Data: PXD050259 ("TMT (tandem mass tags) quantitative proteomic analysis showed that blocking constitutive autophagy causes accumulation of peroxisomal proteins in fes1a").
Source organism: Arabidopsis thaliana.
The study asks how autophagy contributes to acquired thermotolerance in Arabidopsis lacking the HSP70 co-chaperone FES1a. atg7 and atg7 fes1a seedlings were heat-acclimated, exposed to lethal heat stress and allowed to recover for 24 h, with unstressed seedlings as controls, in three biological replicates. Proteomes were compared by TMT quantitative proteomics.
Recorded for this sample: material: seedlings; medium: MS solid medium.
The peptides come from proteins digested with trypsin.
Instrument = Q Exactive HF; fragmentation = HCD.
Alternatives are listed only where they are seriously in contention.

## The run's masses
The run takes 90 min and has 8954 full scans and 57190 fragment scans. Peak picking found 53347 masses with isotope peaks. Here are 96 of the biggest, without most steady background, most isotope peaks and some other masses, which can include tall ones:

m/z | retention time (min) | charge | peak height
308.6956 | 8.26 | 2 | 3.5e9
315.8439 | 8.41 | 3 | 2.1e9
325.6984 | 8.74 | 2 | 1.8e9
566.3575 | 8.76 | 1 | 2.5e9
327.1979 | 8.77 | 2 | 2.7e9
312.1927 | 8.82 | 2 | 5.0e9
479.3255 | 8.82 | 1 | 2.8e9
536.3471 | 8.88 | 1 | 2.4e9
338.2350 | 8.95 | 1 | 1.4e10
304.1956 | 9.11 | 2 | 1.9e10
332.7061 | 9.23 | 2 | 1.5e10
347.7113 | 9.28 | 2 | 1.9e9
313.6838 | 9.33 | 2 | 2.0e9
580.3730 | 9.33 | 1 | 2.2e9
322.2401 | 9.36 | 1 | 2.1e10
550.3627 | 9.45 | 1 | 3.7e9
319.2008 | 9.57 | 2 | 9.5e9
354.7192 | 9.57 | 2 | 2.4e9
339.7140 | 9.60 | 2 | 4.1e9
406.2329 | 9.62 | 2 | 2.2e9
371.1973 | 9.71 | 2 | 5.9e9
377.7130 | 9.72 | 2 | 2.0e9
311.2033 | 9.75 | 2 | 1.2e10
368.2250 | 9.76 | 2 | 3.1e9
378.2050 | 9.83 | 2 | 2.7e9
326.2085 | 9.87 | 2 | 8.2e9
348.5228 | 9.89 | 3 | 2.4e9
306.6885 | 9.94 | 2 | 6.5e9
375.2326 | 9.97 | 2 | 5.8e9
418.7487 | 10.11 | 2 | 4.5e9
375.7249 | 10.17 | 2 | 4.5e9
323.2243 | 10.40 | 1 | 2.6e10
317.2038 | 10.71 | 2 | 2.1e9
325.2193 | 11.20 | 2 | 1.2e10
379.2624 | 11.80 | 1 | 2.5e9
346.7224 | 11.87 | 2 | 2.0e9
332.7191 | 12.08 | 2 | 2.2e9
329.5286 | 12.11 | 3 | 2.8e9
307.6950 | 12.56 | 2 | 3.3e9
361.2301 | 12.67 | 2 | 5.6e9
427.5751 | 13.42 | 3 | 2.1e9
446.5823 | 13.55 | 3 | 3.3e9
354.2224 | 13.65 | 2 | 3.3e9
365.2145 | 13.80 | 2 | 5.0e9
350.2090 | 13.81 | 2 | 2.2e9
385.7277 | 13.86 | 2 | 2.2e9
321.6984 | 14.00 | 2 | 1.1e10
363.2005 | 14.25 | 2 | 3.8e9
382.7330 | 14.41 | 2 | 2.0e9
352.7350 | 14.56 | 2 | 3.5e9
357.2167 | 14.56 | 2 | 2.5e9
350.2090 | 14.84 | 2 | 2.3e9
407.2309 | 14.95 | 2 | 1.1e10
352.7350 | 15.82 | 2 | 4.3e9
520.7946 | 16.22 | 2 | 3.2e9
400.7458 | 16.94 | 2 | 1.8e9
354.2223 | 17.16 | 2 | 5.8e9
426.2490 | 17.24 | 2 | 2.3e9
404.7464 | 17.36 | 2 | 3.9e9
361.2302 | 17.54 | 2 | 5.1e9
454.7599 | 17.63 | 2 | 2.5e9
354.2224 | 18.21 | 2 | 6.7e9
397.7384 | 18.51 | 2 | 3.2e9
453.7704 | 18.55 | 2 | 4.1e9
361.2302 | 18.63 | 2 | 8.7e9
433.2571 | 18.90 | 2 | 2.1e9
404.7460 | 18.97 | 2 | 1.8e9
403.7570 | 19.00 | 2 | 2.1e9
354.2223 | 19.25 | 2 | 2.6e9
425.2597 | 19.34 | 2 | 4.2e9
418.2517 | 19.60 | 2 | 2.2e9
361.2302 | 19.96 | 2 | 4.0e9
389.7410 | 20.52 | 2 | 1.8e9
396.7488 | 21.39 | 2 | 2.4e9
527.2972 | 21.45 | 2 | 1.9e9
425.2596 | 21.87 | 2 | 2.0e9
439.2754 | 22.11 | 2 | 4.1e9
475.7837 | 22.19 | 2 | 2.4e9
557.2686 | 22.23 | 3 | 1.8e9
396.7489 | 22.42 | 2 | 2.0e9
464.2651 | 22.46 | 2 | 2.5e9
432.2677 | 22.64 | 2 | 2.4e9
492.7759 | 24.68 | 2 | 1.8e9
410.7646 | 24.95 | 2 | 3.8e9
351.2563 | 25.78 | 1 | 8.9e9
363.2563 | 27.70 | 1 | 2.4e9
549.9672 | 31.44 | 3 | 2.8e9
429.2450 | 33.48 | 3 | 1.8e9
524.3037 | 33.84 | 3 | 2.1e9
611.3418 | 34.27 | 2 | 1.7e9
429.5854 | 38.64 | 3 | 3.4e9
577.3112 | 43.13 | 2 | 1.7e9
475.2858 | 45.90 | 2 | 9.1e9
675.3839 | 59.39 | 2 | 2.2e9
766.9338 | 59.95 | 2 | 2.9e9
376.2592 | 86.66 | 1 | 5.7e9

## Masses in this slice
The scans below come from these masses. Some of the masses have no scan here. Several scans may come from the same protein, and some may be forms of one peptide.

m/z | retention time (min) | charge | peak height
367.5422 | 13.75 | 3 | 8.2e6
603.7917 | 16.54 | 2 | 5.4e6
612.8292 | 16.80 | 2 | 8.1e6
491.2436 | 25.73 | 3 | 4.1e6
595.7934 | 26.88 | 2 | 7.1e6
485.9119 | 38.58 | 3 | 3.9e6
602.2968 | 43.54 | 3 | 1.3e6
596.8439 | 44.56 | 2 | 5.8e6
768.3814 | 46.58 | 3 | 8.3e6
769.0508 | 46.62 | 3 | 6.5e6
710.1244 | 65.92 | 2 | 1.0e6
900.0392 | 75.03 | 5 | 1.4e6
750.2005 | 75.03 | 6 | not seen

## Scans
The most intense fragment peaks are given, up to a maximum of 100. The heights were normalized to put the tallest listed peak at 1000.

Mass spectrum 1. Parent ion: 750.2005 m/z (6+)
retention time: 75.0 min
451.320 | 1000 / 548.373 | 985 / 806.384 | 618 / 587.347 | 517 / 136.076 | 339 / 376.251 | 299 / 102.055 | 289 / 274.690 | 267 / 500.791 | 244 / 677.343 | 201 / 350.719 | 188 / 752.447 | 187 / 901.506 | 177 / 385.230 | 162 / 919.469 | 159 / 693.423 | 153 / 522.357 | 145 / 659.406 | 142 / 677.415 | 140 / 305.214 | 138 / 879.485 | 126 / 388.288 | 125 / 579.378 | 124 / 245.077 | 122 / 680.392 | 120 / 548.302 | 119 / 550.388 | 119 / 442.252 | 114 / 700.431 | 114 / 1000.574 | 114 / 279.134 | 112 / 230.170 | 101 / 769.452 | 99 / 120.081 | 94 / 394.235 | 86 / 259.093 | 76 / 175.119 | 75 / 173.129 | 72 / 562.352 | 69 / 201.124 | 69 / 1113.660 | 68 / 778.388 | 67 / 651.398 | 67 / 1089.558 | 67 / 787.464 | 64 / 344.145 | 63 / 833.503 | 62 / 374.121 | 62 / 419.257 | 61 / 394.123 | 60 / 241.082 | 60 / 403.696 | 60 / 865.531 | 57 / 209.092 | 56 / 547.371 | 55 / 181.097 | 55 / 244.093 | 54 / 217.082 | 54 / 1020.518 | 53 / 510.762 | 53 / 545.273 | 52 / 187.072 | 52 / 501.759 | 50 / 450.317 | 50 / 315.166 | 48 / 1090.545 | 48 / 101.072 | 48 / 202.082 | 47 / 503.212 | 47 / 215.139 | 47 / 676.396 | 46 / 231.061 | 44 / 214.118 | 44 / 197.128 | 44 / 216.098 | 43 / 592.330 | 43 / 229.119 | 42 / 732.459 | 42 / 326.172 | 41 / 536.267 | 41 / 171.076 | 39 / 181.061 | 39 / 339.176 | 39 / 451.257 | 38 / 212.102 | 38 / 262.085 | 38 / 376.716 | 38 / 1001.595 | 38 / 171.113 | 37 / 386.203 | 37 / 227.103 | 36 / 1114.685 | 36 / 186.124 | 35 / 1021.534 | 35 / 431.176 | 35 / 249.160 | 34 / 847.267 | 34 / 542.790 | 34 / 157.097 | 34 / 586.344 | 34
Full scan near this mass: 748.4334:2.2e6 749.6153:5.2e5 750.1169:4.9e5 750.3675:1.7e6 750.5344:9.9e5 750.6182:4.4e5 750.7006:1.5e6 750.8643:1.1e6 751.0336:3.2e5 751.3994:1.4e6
Matched peaks:
- y1 +K[+304.2071], 451.320
- y2 +P, 548.373
- y2(2+), 274.690
- y3 +E, 677.415
- y5 +GV, 833.503
- b1 +[+304.2071]-A, 376.251
- b3 +PN, 587.347
- b4 +L, 700.431
- b5 +S, 787.464
- b6 +N, 901.506
- b7 +V, 1000.574
- b8 +I, 1113.660
- y3-H2O, 659.406
- b5-H2O, 769.452
- internal-AAA, 214.118
- internal-NLS, 315.166
- internal-VEP, 326.172
- internal-EVD, 344.145
- internal-DEE, 374.121
- internal-ISQG, 386.203
- imm. Q, 101.072
- imm. E, 102.055
- whole tag, 305.214
Rank 1: [+304.2071]-APNLSNVISQGETSSAATAAAVQDDDDEEVDEEGVEPK[+304.2071], strong, 90%
Apparently also in the isolation window: [+304.2071]-NEEELTSLDDYIENM[+15.9949]GENQK[+304.2071]/4 at m/z 749.61, with b2 548.302, y2 579.378, b3 677.343, y3 693.423, b4 806.384, y5 879.485, b5 919.469, b6 1020.518

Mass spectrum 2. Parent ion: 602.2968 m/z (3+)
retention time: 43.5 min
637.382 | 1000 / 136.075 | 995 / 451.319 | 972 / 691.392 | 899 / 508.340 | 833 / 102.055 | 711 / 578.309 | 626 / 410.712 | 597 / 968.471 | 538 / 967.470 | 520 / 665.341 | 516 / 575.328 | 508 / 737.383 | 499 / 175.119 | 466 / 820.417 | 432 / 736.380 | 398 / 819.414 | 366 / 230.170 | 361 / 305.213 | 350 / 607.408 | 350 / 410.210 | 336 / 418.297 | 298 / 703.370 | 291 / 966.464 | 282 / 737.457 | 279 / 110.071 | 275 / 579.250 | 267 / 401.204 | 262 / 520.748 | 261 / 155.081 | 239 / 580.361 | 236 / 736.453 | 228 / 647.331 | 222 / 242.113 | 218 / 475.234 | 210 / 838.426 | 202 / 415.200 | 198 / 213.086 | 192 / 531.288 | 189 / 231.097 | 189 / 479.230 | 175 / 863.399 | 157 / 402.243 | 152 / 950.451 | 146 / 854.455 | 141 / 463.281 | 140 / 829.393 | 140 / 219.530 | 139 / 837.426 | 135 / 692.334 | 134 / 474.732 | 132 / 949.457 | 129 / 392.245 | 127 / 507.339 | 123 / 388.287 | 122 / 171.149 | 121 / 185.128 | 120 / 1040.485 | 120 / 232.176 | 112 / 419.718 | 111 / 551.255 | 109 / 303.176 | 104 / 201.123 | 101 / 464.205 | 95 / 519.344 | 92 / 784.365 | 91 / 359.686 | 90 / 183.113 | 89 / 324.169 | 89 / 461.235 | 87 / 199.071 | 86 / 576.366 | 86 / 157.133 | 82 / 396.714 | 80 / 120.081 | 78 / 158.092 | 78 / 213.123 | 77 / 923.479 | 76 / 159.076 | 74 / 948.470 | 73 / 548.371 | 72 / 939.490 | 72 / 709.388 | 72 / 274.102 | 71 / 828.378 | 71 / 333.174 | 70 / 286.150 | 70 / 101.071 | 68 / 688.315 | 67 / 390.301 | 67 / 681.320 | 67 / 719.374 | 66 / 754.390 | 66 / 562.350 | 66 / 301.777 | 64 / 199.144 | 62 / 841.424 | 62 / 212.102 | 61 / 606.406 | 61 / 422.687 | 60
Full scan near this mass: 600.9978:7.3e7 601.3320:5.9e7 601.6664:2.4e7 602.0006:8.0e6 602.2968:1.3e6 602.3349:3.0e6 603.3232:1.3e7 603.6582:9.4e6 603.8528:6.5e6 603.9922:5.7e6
Matched peaks:
- y1 +R, 175.119
- y2 +Q, 303.176
- y3 +V, 402.243
- y4 +E, 531.288
- y6 +TA, 703.370
- y7 +C[+57.0215], 863.399
- b1 +[+304.2071]-I, 418.297
- b2 +T, 519.344
- b3 +G, 576.366
- b4 +D, 691.392
- b5 +Y, 854.455
- y1-NH3, 158.092
- y2-NH3, 286.150
- b6-H2O, 923.479
- a1, 390.301
- a3, 548.371
- imm. Q, 101.071
- imm. E, 102.055
- imm. Y, 136.075
- whole tag, 305.213
Rank 1: [+304.2071]-ITGDYSC[+57.0215]TAEVQR selected as M+1, strong, 90%

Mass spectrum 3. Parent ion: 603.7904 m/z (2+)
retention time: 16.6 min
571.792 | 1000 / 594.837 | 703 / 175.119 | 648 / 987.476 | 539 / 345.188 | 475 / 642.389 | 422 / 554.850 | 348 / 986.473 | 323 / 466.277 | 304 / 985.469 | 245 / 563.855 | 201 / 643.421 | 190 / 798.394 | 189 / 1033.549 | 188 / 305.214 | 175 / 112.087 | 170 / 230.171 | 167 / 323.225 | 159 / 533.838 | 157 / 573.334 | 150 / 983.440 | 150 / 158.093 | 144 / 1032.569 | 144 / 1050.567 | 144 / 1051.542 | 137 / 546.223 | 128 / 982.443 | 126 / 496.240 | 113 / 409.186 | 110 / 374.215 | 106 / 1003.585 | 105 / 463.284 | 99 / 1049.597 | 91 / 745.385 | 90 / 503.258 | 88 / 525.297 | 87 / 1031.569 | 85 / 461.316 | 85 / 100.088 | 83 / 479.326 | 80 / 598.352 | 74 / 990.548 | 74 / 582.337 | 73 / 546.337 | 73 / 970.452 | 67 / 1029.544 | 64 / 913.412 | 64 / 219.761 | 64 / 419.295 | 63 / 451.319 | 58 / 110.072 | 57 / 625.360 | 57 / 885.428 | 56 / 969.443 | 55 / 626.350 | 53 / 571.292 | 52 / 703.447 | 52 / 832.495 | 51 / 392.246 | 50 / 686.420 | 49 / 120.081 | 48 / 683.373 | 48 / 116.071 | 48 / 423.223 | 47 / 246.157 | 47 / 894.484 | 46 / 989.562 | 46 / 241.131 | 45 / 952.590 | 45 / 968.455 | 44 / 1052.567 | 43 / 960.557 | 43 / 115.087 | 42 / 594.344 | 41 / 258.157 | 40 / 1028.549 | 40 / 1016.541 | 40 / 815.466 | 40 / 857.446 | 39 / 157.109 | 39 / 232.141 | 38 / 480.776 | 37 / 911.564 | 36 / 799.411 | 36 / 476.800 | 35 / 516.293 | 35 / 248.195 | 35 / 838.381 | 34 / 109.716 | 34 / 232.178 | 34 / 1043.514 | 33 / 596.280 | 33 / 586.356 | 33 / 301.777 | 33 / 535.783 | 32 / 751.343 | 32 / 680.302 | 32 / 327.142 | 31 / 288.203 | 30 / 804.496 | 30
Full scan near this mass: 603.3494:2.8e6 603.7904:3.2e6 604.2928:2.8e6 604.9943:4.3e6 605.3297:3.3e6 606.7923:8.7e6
Matched peaks:
- y1 +R, 175.119
- y3 +SM[+15.9949], 409.186
- b1 +[+304.2071]-S, 392.246
- b2 +A, 463.284
- b3 +Y, 626.350
- b4 +G, 683.373
- b5 +D, 798.394
- b6 +S, 885.428
- y1-H2O, 157.109
- y1-NH3, 158.093
- y2-CH4SO, 258.157
- y3-CH4SO, 345.188
- y6-CH4SO, 680.302
- y7-CH4SO, 751.343
- a3, 598.352
- precursor-CH4SO(2+), 571.792
- imm. R-NH3, 112.087
- whole tag, 305.214
Rank 1: [+304.2071]-SAYGDSM[+15.9949]R, strong, 90%

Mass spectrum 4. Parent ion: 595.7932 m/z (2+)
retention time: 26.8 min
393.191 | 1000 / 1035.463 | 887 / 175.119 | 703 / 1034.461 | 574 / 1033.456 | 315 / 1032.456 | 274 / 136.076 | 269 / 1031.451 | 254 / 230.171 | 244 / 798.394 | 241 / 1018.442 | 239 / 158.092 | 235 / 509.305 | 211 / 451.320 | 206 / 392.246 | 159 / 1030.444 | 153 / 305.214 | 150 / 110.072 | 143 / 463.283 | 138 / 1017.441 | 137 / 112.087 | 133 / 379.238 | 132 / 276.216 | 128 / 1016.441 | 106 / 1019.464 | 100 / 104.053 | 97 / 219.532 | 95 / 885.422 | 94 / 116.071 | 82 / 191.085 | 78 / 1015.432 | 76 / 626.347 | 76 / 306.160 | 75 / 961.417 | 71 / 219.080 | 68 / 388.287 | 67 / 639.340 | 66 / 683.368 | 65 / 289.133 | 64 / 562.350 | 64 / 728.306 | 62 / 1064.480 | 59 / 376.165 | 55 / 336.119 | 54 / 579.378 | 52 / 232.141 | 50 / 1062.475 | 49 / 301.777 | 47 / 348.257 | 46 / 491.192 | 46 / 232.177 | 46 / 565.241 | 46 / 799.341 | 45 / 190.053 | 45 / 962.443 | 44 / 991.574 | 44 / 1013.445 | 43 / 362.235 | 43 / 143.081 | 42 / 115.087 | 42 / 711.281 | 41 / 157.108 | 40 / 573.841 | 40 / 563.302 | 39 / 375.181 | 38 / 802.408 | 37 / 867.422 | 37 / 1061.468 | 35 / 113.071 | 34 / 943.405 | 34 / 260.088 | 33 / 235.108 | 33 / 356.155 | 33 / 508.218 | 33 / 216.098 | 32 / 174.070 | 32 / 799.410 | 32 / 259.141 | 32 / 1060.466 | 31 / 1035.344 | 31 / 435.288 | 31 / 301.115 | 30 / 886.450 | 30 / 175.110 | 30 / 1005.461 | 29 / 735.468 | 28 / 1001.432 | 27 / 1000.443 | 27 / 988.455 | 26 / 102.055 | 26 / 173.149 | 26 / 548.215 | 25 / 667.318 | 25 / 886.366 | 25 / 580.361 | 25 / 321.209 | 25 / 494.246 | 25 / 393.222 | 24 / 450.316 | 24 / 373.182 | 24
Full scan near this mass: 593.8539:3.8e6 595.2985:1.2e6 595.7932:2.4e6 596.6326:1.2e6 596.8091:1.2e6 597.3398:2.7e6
Relative to scan 3, the neutral mass is about 15.99 Da lighter. Recurring here: that scan's b1, b2, b3, b4, b5, b6 and y1. Moved by the same mass: that scan's y3 to 393.191.
Matched peaks:
- y1 +R, 175.119
- y2 +M, 306.160
- y3 +S, 393.191
- y4 +D, 508.218
- y5 +G, 565.241
- y6 +Y, 728.306
- y7 +A, 799.341
- b1 +[+304.2071]-S, 392.246
- b2 +A, 463.283
- b3 +Y, 626.347
- b4 +G, 683.368
- b5 +D, 798.394
- b6 +S, 885.422
- y1-H2O, 157.108
- y1-NH3, 158.092
- y2-NH3, 289.133
- y3-H2O, 375.181
- y3-NH3, 376.165
- y4-NH3, 491.192
- y5-NH3, 548.215
- y6-NH3, 711.281
- b6-H2O, 867.422
- a2, 435.288
- internal-GDS, 260.088
- internal-YGD, 336.119
- imm. M, 104.053
- imm. R-NH3, 112.087
- imm. Y, 136.076
- whole tag, 305.214
Rank 1: [+304.2071]-SAYGDSMR, very strong, 99%

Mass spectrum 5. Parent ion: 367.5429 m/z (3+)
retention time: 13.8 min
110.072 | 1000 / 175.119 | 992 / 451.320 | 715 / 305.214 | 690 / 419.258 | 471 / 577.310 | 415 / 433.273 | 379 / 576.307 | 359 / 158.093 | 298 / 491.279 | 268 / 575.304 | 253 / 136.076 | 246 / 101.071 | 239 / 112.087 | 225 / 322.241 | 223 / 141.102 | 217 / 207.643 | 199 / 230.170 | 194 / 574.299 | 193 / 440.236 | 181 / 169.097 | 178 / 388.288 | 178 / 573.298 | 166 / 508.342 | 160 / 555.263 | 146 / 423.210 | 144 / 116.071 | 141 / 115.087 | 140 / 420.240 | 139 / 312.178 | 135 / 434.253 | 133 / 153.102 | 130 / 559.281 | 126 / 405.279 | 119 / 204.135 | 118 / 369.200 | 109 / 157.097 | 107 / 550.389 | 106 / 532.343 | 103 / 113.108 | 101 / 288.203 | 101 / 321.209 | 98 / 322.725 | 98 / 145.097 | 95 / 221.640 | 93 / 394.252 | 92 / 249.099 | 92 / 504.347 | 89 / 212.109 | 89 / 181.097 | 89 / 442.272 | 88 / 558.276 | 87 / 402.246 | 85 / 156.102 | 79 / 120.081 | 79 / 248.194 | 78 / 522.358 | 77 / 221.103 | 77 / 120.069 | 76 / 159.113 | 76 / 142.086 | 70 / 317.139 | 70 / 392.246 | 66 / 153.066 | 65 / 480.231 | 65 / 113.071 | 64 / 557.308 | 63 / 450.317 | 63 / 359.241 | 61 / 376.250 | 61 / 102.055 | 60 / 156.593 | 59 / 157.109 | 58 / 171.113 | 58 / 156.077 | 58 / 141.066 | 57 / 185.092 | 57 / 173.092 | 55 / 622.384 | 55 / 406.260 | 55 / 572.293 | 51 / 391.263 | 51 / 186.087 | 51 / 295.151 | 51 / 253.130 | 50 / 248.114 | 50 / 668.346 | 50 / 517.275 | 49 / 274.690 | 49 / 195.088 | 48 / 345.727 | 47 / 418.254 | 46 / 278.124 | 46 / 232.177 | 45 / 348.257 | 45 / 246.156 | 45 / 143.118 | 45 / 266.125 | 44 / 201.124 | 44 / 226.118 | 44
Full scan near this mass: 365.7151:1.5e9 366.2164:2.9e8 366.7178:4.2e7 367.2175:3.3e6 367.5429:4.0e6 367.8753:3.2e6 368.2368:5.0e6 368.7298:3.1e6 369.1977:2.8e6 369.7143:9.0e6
Matched peaks: nothing assigned
Rank 1: unknown

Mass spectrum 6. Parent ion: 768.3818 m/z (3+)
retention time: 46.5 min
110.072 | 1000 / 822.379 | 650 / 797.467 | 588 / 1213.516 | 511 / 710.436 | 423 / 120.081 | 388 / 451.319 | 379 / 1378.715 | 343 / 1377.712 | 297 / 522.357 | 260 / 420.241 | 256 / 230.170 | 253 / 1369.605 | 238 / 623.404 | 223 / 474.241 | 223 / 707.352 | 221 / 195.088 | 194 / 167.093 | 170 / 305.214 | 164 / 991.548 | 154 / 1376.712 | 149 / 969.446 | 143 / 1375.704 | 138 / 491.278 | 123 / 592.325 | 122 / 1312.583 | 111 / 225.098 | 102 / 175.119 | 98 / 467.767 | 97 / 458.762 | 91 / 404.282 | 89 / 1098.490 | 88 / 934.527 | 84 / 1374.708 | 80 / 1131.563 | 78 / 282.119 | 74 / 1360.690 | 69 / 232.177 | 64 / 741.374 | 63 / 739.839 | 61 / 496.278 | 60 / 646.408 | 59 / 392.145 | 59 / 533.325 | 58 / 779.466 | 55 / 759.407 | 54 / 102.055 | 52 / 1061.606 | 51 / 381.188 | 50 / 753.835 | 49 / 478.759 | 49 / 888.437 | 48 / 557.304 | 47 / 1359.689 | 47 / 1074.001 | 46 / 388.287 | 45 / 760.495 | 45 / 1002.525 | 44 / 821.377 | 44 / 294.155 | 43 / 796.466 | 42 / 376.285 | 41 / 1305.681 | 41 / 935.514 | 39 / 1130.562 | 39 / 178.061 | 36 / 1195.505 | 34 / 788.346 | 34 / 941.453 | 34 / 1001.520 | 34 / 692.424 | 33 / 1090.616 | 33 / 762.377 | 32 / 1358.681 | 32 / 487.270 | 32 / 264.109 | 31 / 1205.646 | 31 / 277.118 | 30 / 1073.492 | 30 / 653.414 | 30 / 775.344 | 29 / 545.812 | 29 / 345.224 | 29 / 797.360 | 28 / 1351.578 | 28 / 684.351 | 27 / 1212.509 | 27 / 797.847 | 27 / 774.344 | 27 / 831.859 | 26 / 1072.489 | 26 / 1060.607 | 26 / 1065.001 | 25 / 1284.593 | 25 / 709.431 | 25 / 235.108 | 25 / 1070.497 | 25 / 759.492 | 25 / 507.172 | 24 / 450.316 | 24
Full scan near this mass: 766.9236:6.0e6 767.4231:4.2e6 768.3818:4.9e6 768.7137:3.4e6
Matched peaks:
- y1 +K[+304.2071], 451.319
- y2 +A, 522.357
- y3 +T, 623.404
- y4 +S, 710.436
- y5 +S, 797.467
- y6 +H, 934.527
- y6(2+), 467.767
- y7 +G, 991.548
- y7(2+), 496.278
- y8 +V, 1090.616
- y8(2+), 545.812
- y9 +D, 1205.646
- y11(2+) +FE, 741.374
- b1 +[+304.2071]-D, 420.241
- b2 +A, 491.278
- b3 +T, 592.325
- b4 +D, 707.352
- b5 +D, 822.379
- b6 +F, 969.446
- b7 +E, 1098.490
- b8 +D, 1213.516
- b9 +V, 1312.583
- b10 +G, 1369.605
- b11(2+) +H, 753.835
- y4-H2O, 692.424
- y6-H2O(2+), 458.762
- y7-H2O(2+), 487.270
- b8-H2O, 1195.505
- b12-H2O(2+), 788.346
- b13-H2O(2+), 831.859
- a6, 941.453
- a7, 1070.497
- a9, 1284.593
- precursor-H2O(3+), 762.377
- internal-GH-CO, 167.093
- internal-GH, 195.088
- internal-HS, 225.098
- internal-GHS-H2O, 264.109
- internal-FE, 277.118
- internal-GHS, 282.119
- internal-VGH, 294.155
- internal-VGHS, 381.188
- internal-DFE, 392.145
- internal-DDFE, 507.172
- imm. E, 102.055
- imm. H, 110.072
- imm. F, 120.081
- whole tag, 305.214
Rank 1: [+304.2071]-DATDDFEDVGHSSTAK[+304.2071], very strong, 99%
Apparently also in the isolation window: [+304.2071]-VEIIANDQGNR/2 at m/z 766.92, with y1 175.119, y4 474.241, b2 533.325, b3 646.408, b4 759.492, y7 774.344

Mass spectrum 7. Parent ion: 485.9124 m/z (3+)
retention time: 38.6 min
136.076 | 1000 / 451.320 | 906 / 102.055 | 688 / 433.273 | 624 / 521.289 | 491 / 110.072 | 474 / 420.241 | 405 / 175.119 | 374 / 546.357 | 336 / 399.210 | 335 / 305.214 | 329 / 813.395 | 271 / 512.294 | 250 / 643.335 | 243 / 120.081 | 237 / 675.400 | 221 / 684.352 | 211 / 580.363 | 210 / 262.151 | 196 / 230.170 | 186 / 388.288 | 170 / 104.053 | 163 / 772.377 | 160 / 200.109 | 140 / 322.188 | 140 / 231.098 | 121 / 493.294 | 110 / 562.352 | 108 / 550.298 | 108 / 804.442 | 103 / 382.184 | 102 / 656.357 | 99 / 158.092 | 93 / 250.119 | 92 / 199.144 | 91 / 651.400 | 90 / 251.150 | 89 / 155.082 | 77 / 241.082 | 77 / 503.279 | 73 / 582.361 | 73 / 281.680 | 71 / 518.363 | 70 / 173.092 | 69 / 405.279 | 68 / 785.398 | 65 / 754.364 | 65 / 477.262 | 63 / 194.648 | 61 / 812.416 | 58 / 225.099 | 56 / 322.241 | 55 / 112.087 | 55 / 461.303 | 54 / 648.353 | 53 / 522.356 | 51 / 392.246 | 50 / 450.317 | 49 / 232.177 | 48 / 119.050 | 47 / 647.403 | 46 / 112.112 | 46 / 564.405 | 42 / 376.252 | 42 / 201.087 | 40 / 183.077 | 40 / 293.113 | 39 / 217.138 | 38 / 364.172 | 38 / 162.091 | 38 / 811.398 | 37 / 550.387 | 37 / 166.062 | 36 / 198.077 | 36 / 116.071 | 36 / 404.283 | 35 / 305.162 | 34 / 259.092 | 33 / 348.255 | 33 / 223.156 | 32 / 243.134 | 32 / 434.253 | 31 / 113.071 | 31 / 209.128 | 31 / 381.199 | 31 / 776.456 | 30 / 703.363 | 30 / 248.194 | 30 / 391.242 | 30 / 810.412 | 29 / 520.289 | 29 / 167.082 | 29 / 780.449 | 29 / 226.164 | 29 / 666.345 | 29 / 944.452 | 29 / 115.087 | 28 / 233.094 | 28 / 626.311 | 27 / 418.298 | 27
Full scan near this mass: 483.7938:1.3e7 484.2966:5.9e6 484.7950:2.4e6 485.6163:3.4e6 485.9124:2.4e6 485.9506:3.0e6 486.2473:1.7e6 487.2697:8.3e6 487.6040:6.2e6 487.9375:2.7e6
Matched peaks:
- y1 +R, 175.119
- y2 +S, 262.151
- y3 +H, 399.210
- y3(2+), 200.109
- y4 +L, 512.294
- y5 +M, 643.335
- y6 +E, 772.377
- b1 +[+304.2071]-D, 420.241
- b2 +T, 521.289
- b3 +Y, 684.352
- b4 +E, 813.395
- y1-NH3, 158.092
- y3-H2O, 381.199
- y3-NH3, 382.184
- y5-NH3, 626.311
- y6-H2O, 754.364
- b2-H2O, 503.279
- b3-H2O, 666.345
- a1, 392.246
- a2, 493.294
- a3, 656.357
- a4, 785.398
- internal-LH-CO, 223.156
- internal-HS, 225.099
- internal-LH, 251.150
- internal-YE, 293.113
- imm. E, 102.055
- imm. M, 104.053
- imm. H, 110.072
- imm. R-NH3, 112.087
- imm. Y, 136.076
- whole tag, 305.214
Rank 1: [+304.2071]-DTYEMLHSR, very strong, 99%

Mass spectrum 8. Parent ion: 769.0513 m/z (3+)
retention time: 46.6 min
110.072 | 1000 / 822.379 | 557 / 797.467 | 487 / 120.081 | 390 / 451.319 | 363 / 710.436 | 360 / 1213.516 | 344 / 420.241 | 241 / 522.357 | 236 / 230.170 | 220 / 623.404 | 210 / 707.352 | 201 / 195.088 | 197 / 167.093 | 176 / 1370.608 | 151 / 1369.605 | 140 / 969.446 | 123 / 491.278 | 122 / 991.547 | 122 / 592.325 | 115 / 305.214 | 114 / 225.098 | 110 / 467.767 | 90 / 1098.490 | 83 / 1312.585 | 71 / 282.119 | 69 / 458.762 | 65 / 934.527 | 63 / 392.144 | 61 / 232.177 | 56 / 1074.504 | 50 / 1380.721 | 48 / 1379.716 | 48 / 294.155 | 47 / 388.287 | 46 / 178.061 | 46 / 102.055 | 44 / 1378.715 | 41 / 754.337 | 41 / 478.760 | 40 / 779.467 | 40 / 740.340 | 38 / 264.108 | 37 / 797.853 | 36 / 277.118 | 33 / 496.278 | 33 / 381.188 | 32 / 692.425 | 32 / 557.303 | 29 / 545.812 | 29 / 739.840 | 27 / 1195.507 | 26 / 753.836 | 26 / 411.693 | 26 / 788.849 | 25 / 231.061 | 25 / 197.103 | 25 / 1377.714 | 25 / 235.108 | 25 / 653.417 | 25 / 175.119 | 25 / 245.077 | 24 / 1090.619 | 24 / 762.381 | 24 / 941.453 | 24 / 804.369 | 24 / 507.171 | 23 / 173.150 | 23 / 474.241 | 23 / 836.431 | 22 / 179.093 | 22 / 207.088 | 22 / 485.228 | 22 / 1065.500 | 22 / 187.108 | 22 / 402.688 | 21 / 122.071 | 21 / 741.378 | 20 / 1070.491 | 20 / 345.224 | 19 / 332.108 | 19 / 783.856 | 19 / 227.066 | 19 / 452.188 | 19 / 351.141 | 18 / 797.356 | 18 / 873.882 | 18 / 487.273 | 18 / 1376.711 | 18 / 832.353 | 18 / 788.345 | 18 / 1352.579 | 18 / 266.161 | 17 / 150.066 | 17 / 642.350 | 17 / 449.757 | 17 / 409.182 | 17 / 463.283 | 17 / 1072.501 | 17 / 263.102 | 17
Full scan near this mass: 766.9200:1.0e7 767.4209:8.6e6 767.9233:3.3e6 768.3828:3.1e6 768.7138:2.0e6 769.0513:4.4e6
Matched peaks:
- y1 +K[+304.2071], 451.319
- y2 +A, 522.357
- y3 +T, 623.404
- y4 +S, 710.436
- y5 +S, 797.467
- y6 +H, 934.527
- y6(2+), 467.767
- y7 +G, 991.547
- y7(2+), 496.278
- y8 +V, 1090.619
- y8(2+), 545.812
- y11(2+) +FED, 741.378
- b1 +[+304.2071]-D, 420.241
- b2 +A, 491.278
- b3 +T, 592.325
- b4 +D, 707.352
- b5 +D, 822.379
- b6 +F, 969.446
- b7 +E, 1098.490
- b8 +D, 1213.516
- b9 +V, 1312.585
- b10 +G, 1369.605
- b11(2+) +H, 753.836
- b12(2+) +S, 797.356
- y4-H2O, 692.425
- y6-H2O(2+), 458.762
- y7-H2O(2+), 487.273
- b5-H2O, 804.369
- b8-H2O, 1195.507
- b12-H2O(2+), 788.345
- a2, 463.283
- a6, 941.453
- a7, 1070.491
- precursor-H2O(3+), 762.381
- internal-GH-CO, 167.093
- internal-GH, 195.088
- internal-HS-CO, 197.103
- internal-HS-H2O, 207.088
- internal-HS, 225.098
- internal-ED-H2O, 227.066
- internal-DD, 231.061
- internal-DF-CO, 235.108
- internal-ED, 245.077
- internal-DF, 263.102
- internal-GHS-H2O, 264.108
- internal-FE, 277.118
- internal-GHS, 282.119
- internal-VGH, 294.155
- internal-TDD, 332.108
- internal-VGHS, 381.188
- internal-DFE, 392.144
- internal-DVGH, 409.182
- internal-DDFE, 507.171
- imm. E, 102.055
- imm. H, 110.072
- imm. F, 120.081
- whole tag, 305.214
- b11(2+) iso1, 754.337
- b12-H2O(2+) iso1, 788.849
- b12(2+) iso1, 797.853
- b10 iso1, 1370.608
Rank 1: [+304.2071]-DATDDFEDVGHSSTAK[+304.2071] selected as M+2, very strong, 99%

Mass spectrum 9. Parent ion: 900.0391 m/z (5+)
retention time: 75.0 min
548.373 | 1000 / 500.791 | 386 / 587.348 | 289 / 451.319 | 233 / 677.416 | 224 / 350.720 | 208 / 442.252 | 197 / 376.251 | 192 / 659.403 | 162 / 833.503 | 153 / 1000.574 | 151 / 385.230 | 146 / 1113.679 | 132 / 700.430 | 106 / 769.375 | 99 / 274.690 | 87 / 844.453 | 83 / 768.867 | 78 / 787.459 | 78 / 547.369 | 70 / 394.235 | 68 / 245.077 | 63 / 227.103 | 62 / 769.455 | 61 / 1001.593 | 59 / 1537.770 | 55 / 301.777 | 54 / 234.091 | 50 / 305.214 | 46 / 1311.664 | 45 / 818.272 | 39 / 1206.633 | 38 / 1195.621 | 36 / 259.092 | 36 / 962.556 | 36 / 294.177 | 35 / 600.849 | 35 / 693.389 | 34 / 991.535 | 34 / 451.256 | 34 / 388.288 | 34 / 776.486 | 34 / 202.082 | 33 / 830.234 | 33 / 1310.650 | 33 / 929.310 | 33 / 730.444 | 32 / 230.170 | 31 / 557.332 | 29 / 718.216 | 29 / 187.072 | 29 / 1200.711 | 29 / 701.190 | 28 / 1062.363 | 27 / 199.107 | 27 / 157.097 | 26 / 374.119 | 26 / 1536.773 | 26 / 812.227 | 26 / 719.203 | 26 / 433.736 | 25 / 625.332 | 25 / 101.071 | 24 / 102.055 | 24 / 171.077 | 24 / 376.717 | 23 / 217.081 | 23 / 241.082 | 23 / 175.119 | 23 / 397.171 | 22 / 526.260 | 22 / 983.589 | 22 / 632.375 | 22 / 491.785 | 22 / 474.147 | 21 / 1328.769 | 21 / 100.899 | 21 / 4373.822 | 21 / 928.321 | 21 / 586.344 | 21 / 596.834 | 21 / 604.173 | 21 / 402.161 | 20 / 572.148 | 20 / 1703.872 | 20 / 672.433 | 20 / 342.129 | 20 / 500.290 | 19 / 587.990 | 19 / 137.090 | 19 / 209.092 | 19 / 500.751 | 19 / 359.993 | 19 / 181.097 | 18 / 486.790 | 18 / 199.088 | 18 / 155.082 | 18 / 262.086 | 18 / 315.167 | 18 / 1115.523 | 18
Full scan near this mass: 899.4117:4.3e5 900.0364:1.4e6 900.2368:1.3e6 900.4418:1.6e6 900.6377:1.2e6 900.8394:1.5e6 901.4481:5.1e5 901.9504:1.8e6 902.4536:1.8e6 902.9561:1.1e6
The same neutral mass as scan 1, in a different charge state and at about the same time. Recurring here: that scan's b4, b5, b7, y1, y2, y2(2+), y3 and y5.
Matched peaks:
- y1 +K[+304.2071], 451.319
- y2 +P, 548.373
- y2(2+), 274.690
- y3 +E, 677.416
- y4 +V, 776.486
- y5 +G, 833.503
- y6 +E, 962.556
- y8 +DE, 1206.633
- b1 +[+304.2071]-A, 376.251
- b3 +PN, 587.348
- b4 +L, 700.430
- b5 +S, 787.459
- b7 +NV, 1000.574
- b10 +ISQ, 1328.769
- y3-H2O, 659.403
- b5-H2O, 769.455
- a4, 672.433
- internal-GV, 157.097
- internal-GE, 187.072
- internal-EP-CO, 199.107
- internal-SN, 202.082
- internal-EP-H2O, 209.092
- internal-DE-CO, 217.081
- internal-EP, 227.103
- internal-EE-H2O, 241.082
- internal-DE, 245.077
- internal-EE, 259.092
- internal-NLS, 315.167
- internal-DEE, 374.119
- internal-SQGE, 402.161
- internal-QDDD, 474.147
- internal-PNLSN, 526.260
- internal-PNLSNV, 625.332
- imm. Q, 101.071
- imm. E, 102.055
- whole tag, 305.214
Rank 1: [+304.2071]-APNLSNVISQGETSSAATAAAVQDDDDEEVDEEGVEPK[+304.2071], strong, 90%

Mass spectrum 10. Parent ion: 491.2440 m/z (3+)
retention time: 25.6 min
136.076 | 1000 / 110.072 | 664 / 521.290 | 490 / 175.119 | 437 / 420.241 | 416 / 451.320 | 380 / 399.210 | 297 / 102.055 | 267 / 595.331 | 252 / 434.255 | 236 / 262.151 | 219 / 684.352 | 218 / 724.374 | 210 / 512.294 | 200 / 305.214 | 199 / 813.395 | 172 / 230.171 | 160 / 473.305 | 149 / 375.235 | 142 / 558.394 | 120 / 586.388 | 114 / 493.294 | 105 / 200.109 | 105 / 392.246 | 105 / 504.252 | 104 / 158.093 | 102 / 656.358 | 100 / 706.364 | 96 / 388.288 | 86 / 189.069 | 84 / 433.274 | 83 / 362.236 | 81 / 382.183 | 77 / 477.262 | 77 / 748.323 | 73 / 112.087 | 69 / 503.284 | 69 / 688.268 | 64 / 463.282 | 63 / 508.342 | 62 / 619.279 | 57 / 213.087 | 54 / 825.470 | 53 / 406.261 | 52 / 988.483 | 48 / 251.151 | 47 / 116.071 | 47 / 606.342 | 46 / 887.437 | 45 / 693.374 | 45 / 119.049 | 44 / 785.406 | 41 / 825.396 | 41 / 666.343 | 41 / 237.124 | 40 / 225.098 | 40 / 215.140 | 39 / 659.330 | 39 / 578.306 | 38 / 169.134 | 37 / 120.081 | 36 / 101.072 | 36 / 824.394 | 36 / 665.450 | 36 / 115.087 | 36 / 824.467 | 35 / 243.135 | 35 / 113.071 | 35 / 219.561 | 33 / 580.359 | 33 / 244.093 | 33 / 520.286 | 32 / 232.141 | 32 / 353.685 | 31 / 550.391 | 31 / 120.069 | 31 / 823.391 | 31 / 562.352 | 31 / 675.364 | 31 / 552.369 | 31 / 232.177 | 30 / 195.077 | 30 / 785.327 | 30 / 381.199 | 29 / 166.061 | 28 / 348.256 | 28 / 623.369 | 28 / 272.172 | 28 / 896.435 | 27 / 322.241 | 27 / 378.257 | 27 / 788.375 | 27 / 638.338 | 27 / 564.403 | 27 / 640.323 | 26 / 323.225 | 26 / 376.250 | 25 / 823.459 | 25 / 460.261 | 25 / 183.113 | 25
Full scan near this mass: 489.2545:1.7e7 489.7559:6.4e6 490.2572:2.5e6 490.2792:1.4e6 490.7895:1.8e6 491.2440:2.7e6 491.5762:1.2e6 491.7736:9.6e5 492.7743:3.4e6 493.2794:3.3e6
Relative to scan 7, this peptide measures about 15.99 Da heavier. Recurring here: that scan's b2, b3, b4, y1, y2, y3, y3(2+) and y4. Moved by the same mass: that scan's y5 to 659.330, y6 to 788.375.
Matched peaks:
- y1 +R, 175.119
- y2 +S, 262.151
- y3 +H, 399.210
- y3(2+), 200.109
- y4 +L, 512.294
- y5 +M[+15.9949], 659.330
- y6 +E, 788.375
- b1 +[+304.2071]-D, 420.241
- b2 +T, 521.290
- b3 +Y, 684.352
- b4 +E, 813.395
- y1-NH3, 158.093
- y3-H2O, 381.199
- y3-NH3, 382.183
- y5-CH4SO, 595.331
- y6-CH4SO, 724.374
- y7-CH4SO, 887.437
- y8-CH4SO, 988.483
- b2-H2O, 503.284
- b3-H2O, 666.343
- b5-CH4SO, 896.435
- a1, 392.246
- a2, 493.294
- a3, 656.358
- a4, 785.406
- internal-HS, 225.098
- internal-LH, 251.151
- imm. E, 102.055
- imm. H, 110.072
- imm. R-NH3, 112.087
- imm. Y, 136.076
- whole tag, 305.214
Rank 1: [+304.2071]-DTYEM[+15.9949]LHSR, very strong, 99%

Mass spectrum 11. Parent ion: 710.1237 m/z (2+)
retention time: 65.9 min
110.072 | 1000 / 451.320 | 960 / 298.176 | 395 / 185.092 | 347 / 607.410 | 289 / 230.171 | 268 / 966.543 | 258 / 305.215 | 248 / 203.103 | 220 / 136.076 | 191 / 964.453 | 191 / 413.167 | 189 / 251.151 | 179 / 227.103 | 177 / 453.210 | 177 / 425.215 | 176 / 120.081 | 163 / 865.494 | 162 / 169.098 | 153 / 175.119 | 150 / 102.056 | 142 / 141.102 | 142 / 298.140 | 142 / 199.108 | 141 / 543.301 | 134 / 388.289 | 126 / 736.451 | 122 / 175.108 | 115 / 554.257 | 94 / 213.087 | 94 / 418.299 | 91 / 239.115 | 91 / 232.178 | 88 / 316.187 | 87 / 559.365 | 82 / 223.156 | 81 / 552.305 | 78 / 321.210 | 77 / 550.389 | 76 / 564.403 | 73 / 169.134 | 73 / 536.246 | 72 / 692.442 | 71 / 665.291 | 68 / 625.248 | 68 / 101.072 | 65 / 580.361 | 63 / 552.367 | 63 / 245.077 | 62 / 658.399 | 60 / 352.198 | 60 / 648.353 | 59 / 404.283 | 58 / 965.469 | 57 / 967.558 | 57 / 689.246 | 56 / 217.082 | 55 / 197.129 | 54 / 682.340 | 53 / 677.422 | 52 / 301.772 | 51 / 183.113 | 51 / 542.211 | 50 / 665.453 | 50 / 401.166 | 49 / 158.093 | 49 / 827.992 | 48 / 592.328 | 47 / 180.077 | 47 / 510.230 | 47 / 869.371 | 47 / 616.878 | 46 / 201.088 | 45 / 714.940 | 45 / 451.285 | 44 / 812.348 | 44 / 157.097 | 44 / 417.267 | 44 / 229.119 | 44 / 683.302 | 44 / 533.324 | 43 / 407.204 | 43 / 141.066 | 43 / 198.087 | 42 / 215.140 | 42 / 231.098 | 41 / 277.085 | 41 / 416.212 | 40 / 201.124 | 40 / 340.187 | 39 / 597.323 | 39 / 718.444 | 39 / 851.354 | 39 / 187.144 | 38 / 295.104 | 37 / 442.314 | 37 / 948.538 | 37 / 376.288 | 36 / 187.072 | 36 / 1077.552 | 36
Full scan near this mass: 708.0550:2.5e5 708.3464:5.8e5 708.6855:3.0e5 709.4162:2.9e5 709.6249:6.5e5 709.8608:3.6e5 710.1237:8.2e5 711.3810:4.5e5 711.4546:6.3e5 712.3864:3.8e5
Matched peaks: nothing assigned
Rank 1: no peptide assigned

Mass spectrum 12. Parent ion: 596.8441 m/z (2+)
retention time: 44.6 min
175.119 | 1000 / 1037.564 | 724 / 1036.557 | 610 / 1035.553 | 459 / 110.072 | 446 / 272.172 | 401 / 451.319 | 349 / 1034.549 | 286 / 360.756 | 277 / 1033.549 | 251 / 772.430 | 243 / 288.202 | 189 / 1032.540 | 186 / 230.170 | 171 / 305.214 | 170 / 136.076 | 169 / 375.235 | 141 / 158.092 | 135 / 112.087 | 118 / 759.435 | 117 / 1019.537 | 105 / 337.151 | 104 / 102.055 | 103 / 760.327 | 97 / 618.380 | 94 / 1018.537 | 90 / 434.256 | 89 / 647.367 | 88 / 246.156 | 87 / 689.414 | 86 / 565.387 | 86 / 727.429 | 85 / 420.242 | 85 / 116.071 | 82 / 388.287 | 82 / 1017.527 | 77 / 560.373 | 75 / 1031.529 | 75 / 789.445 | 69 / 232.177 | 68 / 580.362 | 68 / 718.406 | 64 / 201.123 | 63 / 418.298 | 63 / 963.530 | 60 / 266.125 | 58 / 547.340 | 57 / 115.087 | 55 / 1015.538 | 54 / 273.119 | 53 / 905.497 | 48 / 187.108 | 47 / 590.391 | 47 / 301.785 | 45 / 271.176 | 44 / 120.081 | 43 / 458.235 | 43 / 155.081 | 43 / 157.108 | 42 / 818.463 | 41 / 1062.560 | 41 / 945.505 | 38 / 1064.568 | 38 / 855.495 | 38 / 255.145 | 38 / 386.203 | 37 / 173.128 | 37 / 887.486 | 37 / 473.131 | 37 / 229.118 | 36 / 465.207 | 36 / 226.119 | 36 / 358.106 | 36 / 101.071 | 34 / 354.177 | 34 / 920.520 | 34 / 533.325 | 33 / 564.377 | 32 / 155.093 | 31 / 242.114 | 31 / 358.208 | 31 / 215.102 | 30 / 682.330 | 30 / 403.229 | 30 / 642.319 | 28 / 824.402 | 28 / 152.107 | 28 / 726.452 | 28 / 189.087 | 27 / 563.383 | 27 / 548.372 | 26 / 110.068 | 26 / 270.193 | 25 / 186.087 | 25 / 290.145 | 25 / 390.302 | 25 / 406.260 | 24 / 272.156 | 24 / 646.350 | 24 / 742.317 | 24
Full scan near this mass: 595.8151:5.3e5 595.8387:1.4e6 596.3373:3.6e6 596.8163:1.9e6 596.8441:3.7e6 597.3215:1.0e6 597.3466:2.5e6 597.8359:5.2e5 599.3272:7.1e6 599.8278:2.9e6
Matched peaks:
- y1 +R, 175.119
- y2 +L, 288.202
- y3 +S, 375.235
- y6 +AAE, 646.350
- y7 +L, 759.435
- b1 +[+304.2071]-E, 434.256
- b2 +L, 547.340
- b3 +A, 618.380
- b4 +A, 689.414
- b5 +E, 818.463
- b6 +S, 905.497
- y1-H2O, 157.108
- y1-NH3, 158.092
- y2-H2O, 270.193
- y2-NH3, 271.176
- y3-NH3, 358.208
- b6-H2O, 887.486
- a1, 406.260
- imm. E, 102.055
- imm. R-NH3, 112.087
- whole tag, 305.214
Rank 1: [+304.2071]-ELAAESLR, very strong, 99%

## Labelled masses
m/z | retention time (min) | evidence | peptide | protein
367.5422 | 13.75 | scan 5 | unknown | -
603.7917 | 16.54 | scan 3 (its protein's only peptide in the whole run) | [+304.2071]-SAYGDSM[+15.9949]R | CGR3 (rests on one peptide)
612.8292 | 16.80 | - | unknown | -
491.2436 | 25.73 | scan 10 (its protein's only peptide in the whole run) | [+304.2071]-DTYEM[+15.9949]LHSR | hypothetical protein (A0A7G2F241) (rests on one peptide)
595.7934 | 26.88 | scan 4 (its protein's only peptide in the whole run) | [+304.2071]-SAYGDSMR | CGR3 (rests on one peptide)
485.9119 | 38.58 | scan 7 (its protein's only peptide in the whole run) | [+304.2071]-DTYEMLHSR | hypothetical protein (A0A7G2F241) (rests on one peptide)
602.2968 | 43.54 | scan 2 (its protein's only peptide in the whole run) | [+304.2071]-ITGDYSC[+57.0215]TAEVQR selected as M+1 | CGR3 (rests on one peptide)
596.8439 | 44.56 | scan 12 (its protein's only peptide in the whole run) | [+304.2071]-ELAAESLR | Uncharacterized protein (A0A654EXL2) (rests on one peptide)
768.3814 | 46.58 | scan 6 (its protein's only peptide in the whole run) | [+304.2071]-DATDDFEDVGHSSTAK[+304.2071] | CYTB5-D (rests on one peptide)
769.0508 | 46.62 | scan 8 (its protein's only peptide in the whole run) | [+304.2071]-DATDDFEDVGHSSTAK[+304.2071] selected as M+2 | CYTB5-D (rests on one peptide)
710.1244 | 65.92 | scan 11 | unknown | -
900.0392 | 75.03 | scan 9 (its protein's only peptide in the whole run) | [+304.2071]-APNLSNVISQGETSSAATAAAVQDDDDEEVDEEGVEPK[+304.2071] | At5g13850 (rests on one peptide)
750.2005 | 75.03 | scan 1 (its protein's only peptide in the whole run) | [+304.2071]-APNLSNVISQGETSSAATAAAVQDDDDEEVDEEGVEPK[+304.2071] | At5g13850 (rests on one peptide)

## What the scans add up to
- Scans 2, 3 and 4: 2 peptides of Probable pectin methylesterase CGR3 (CGR3, Q0WPN7). These scans cover residues 63-75 and 82-89 of its 258 residues.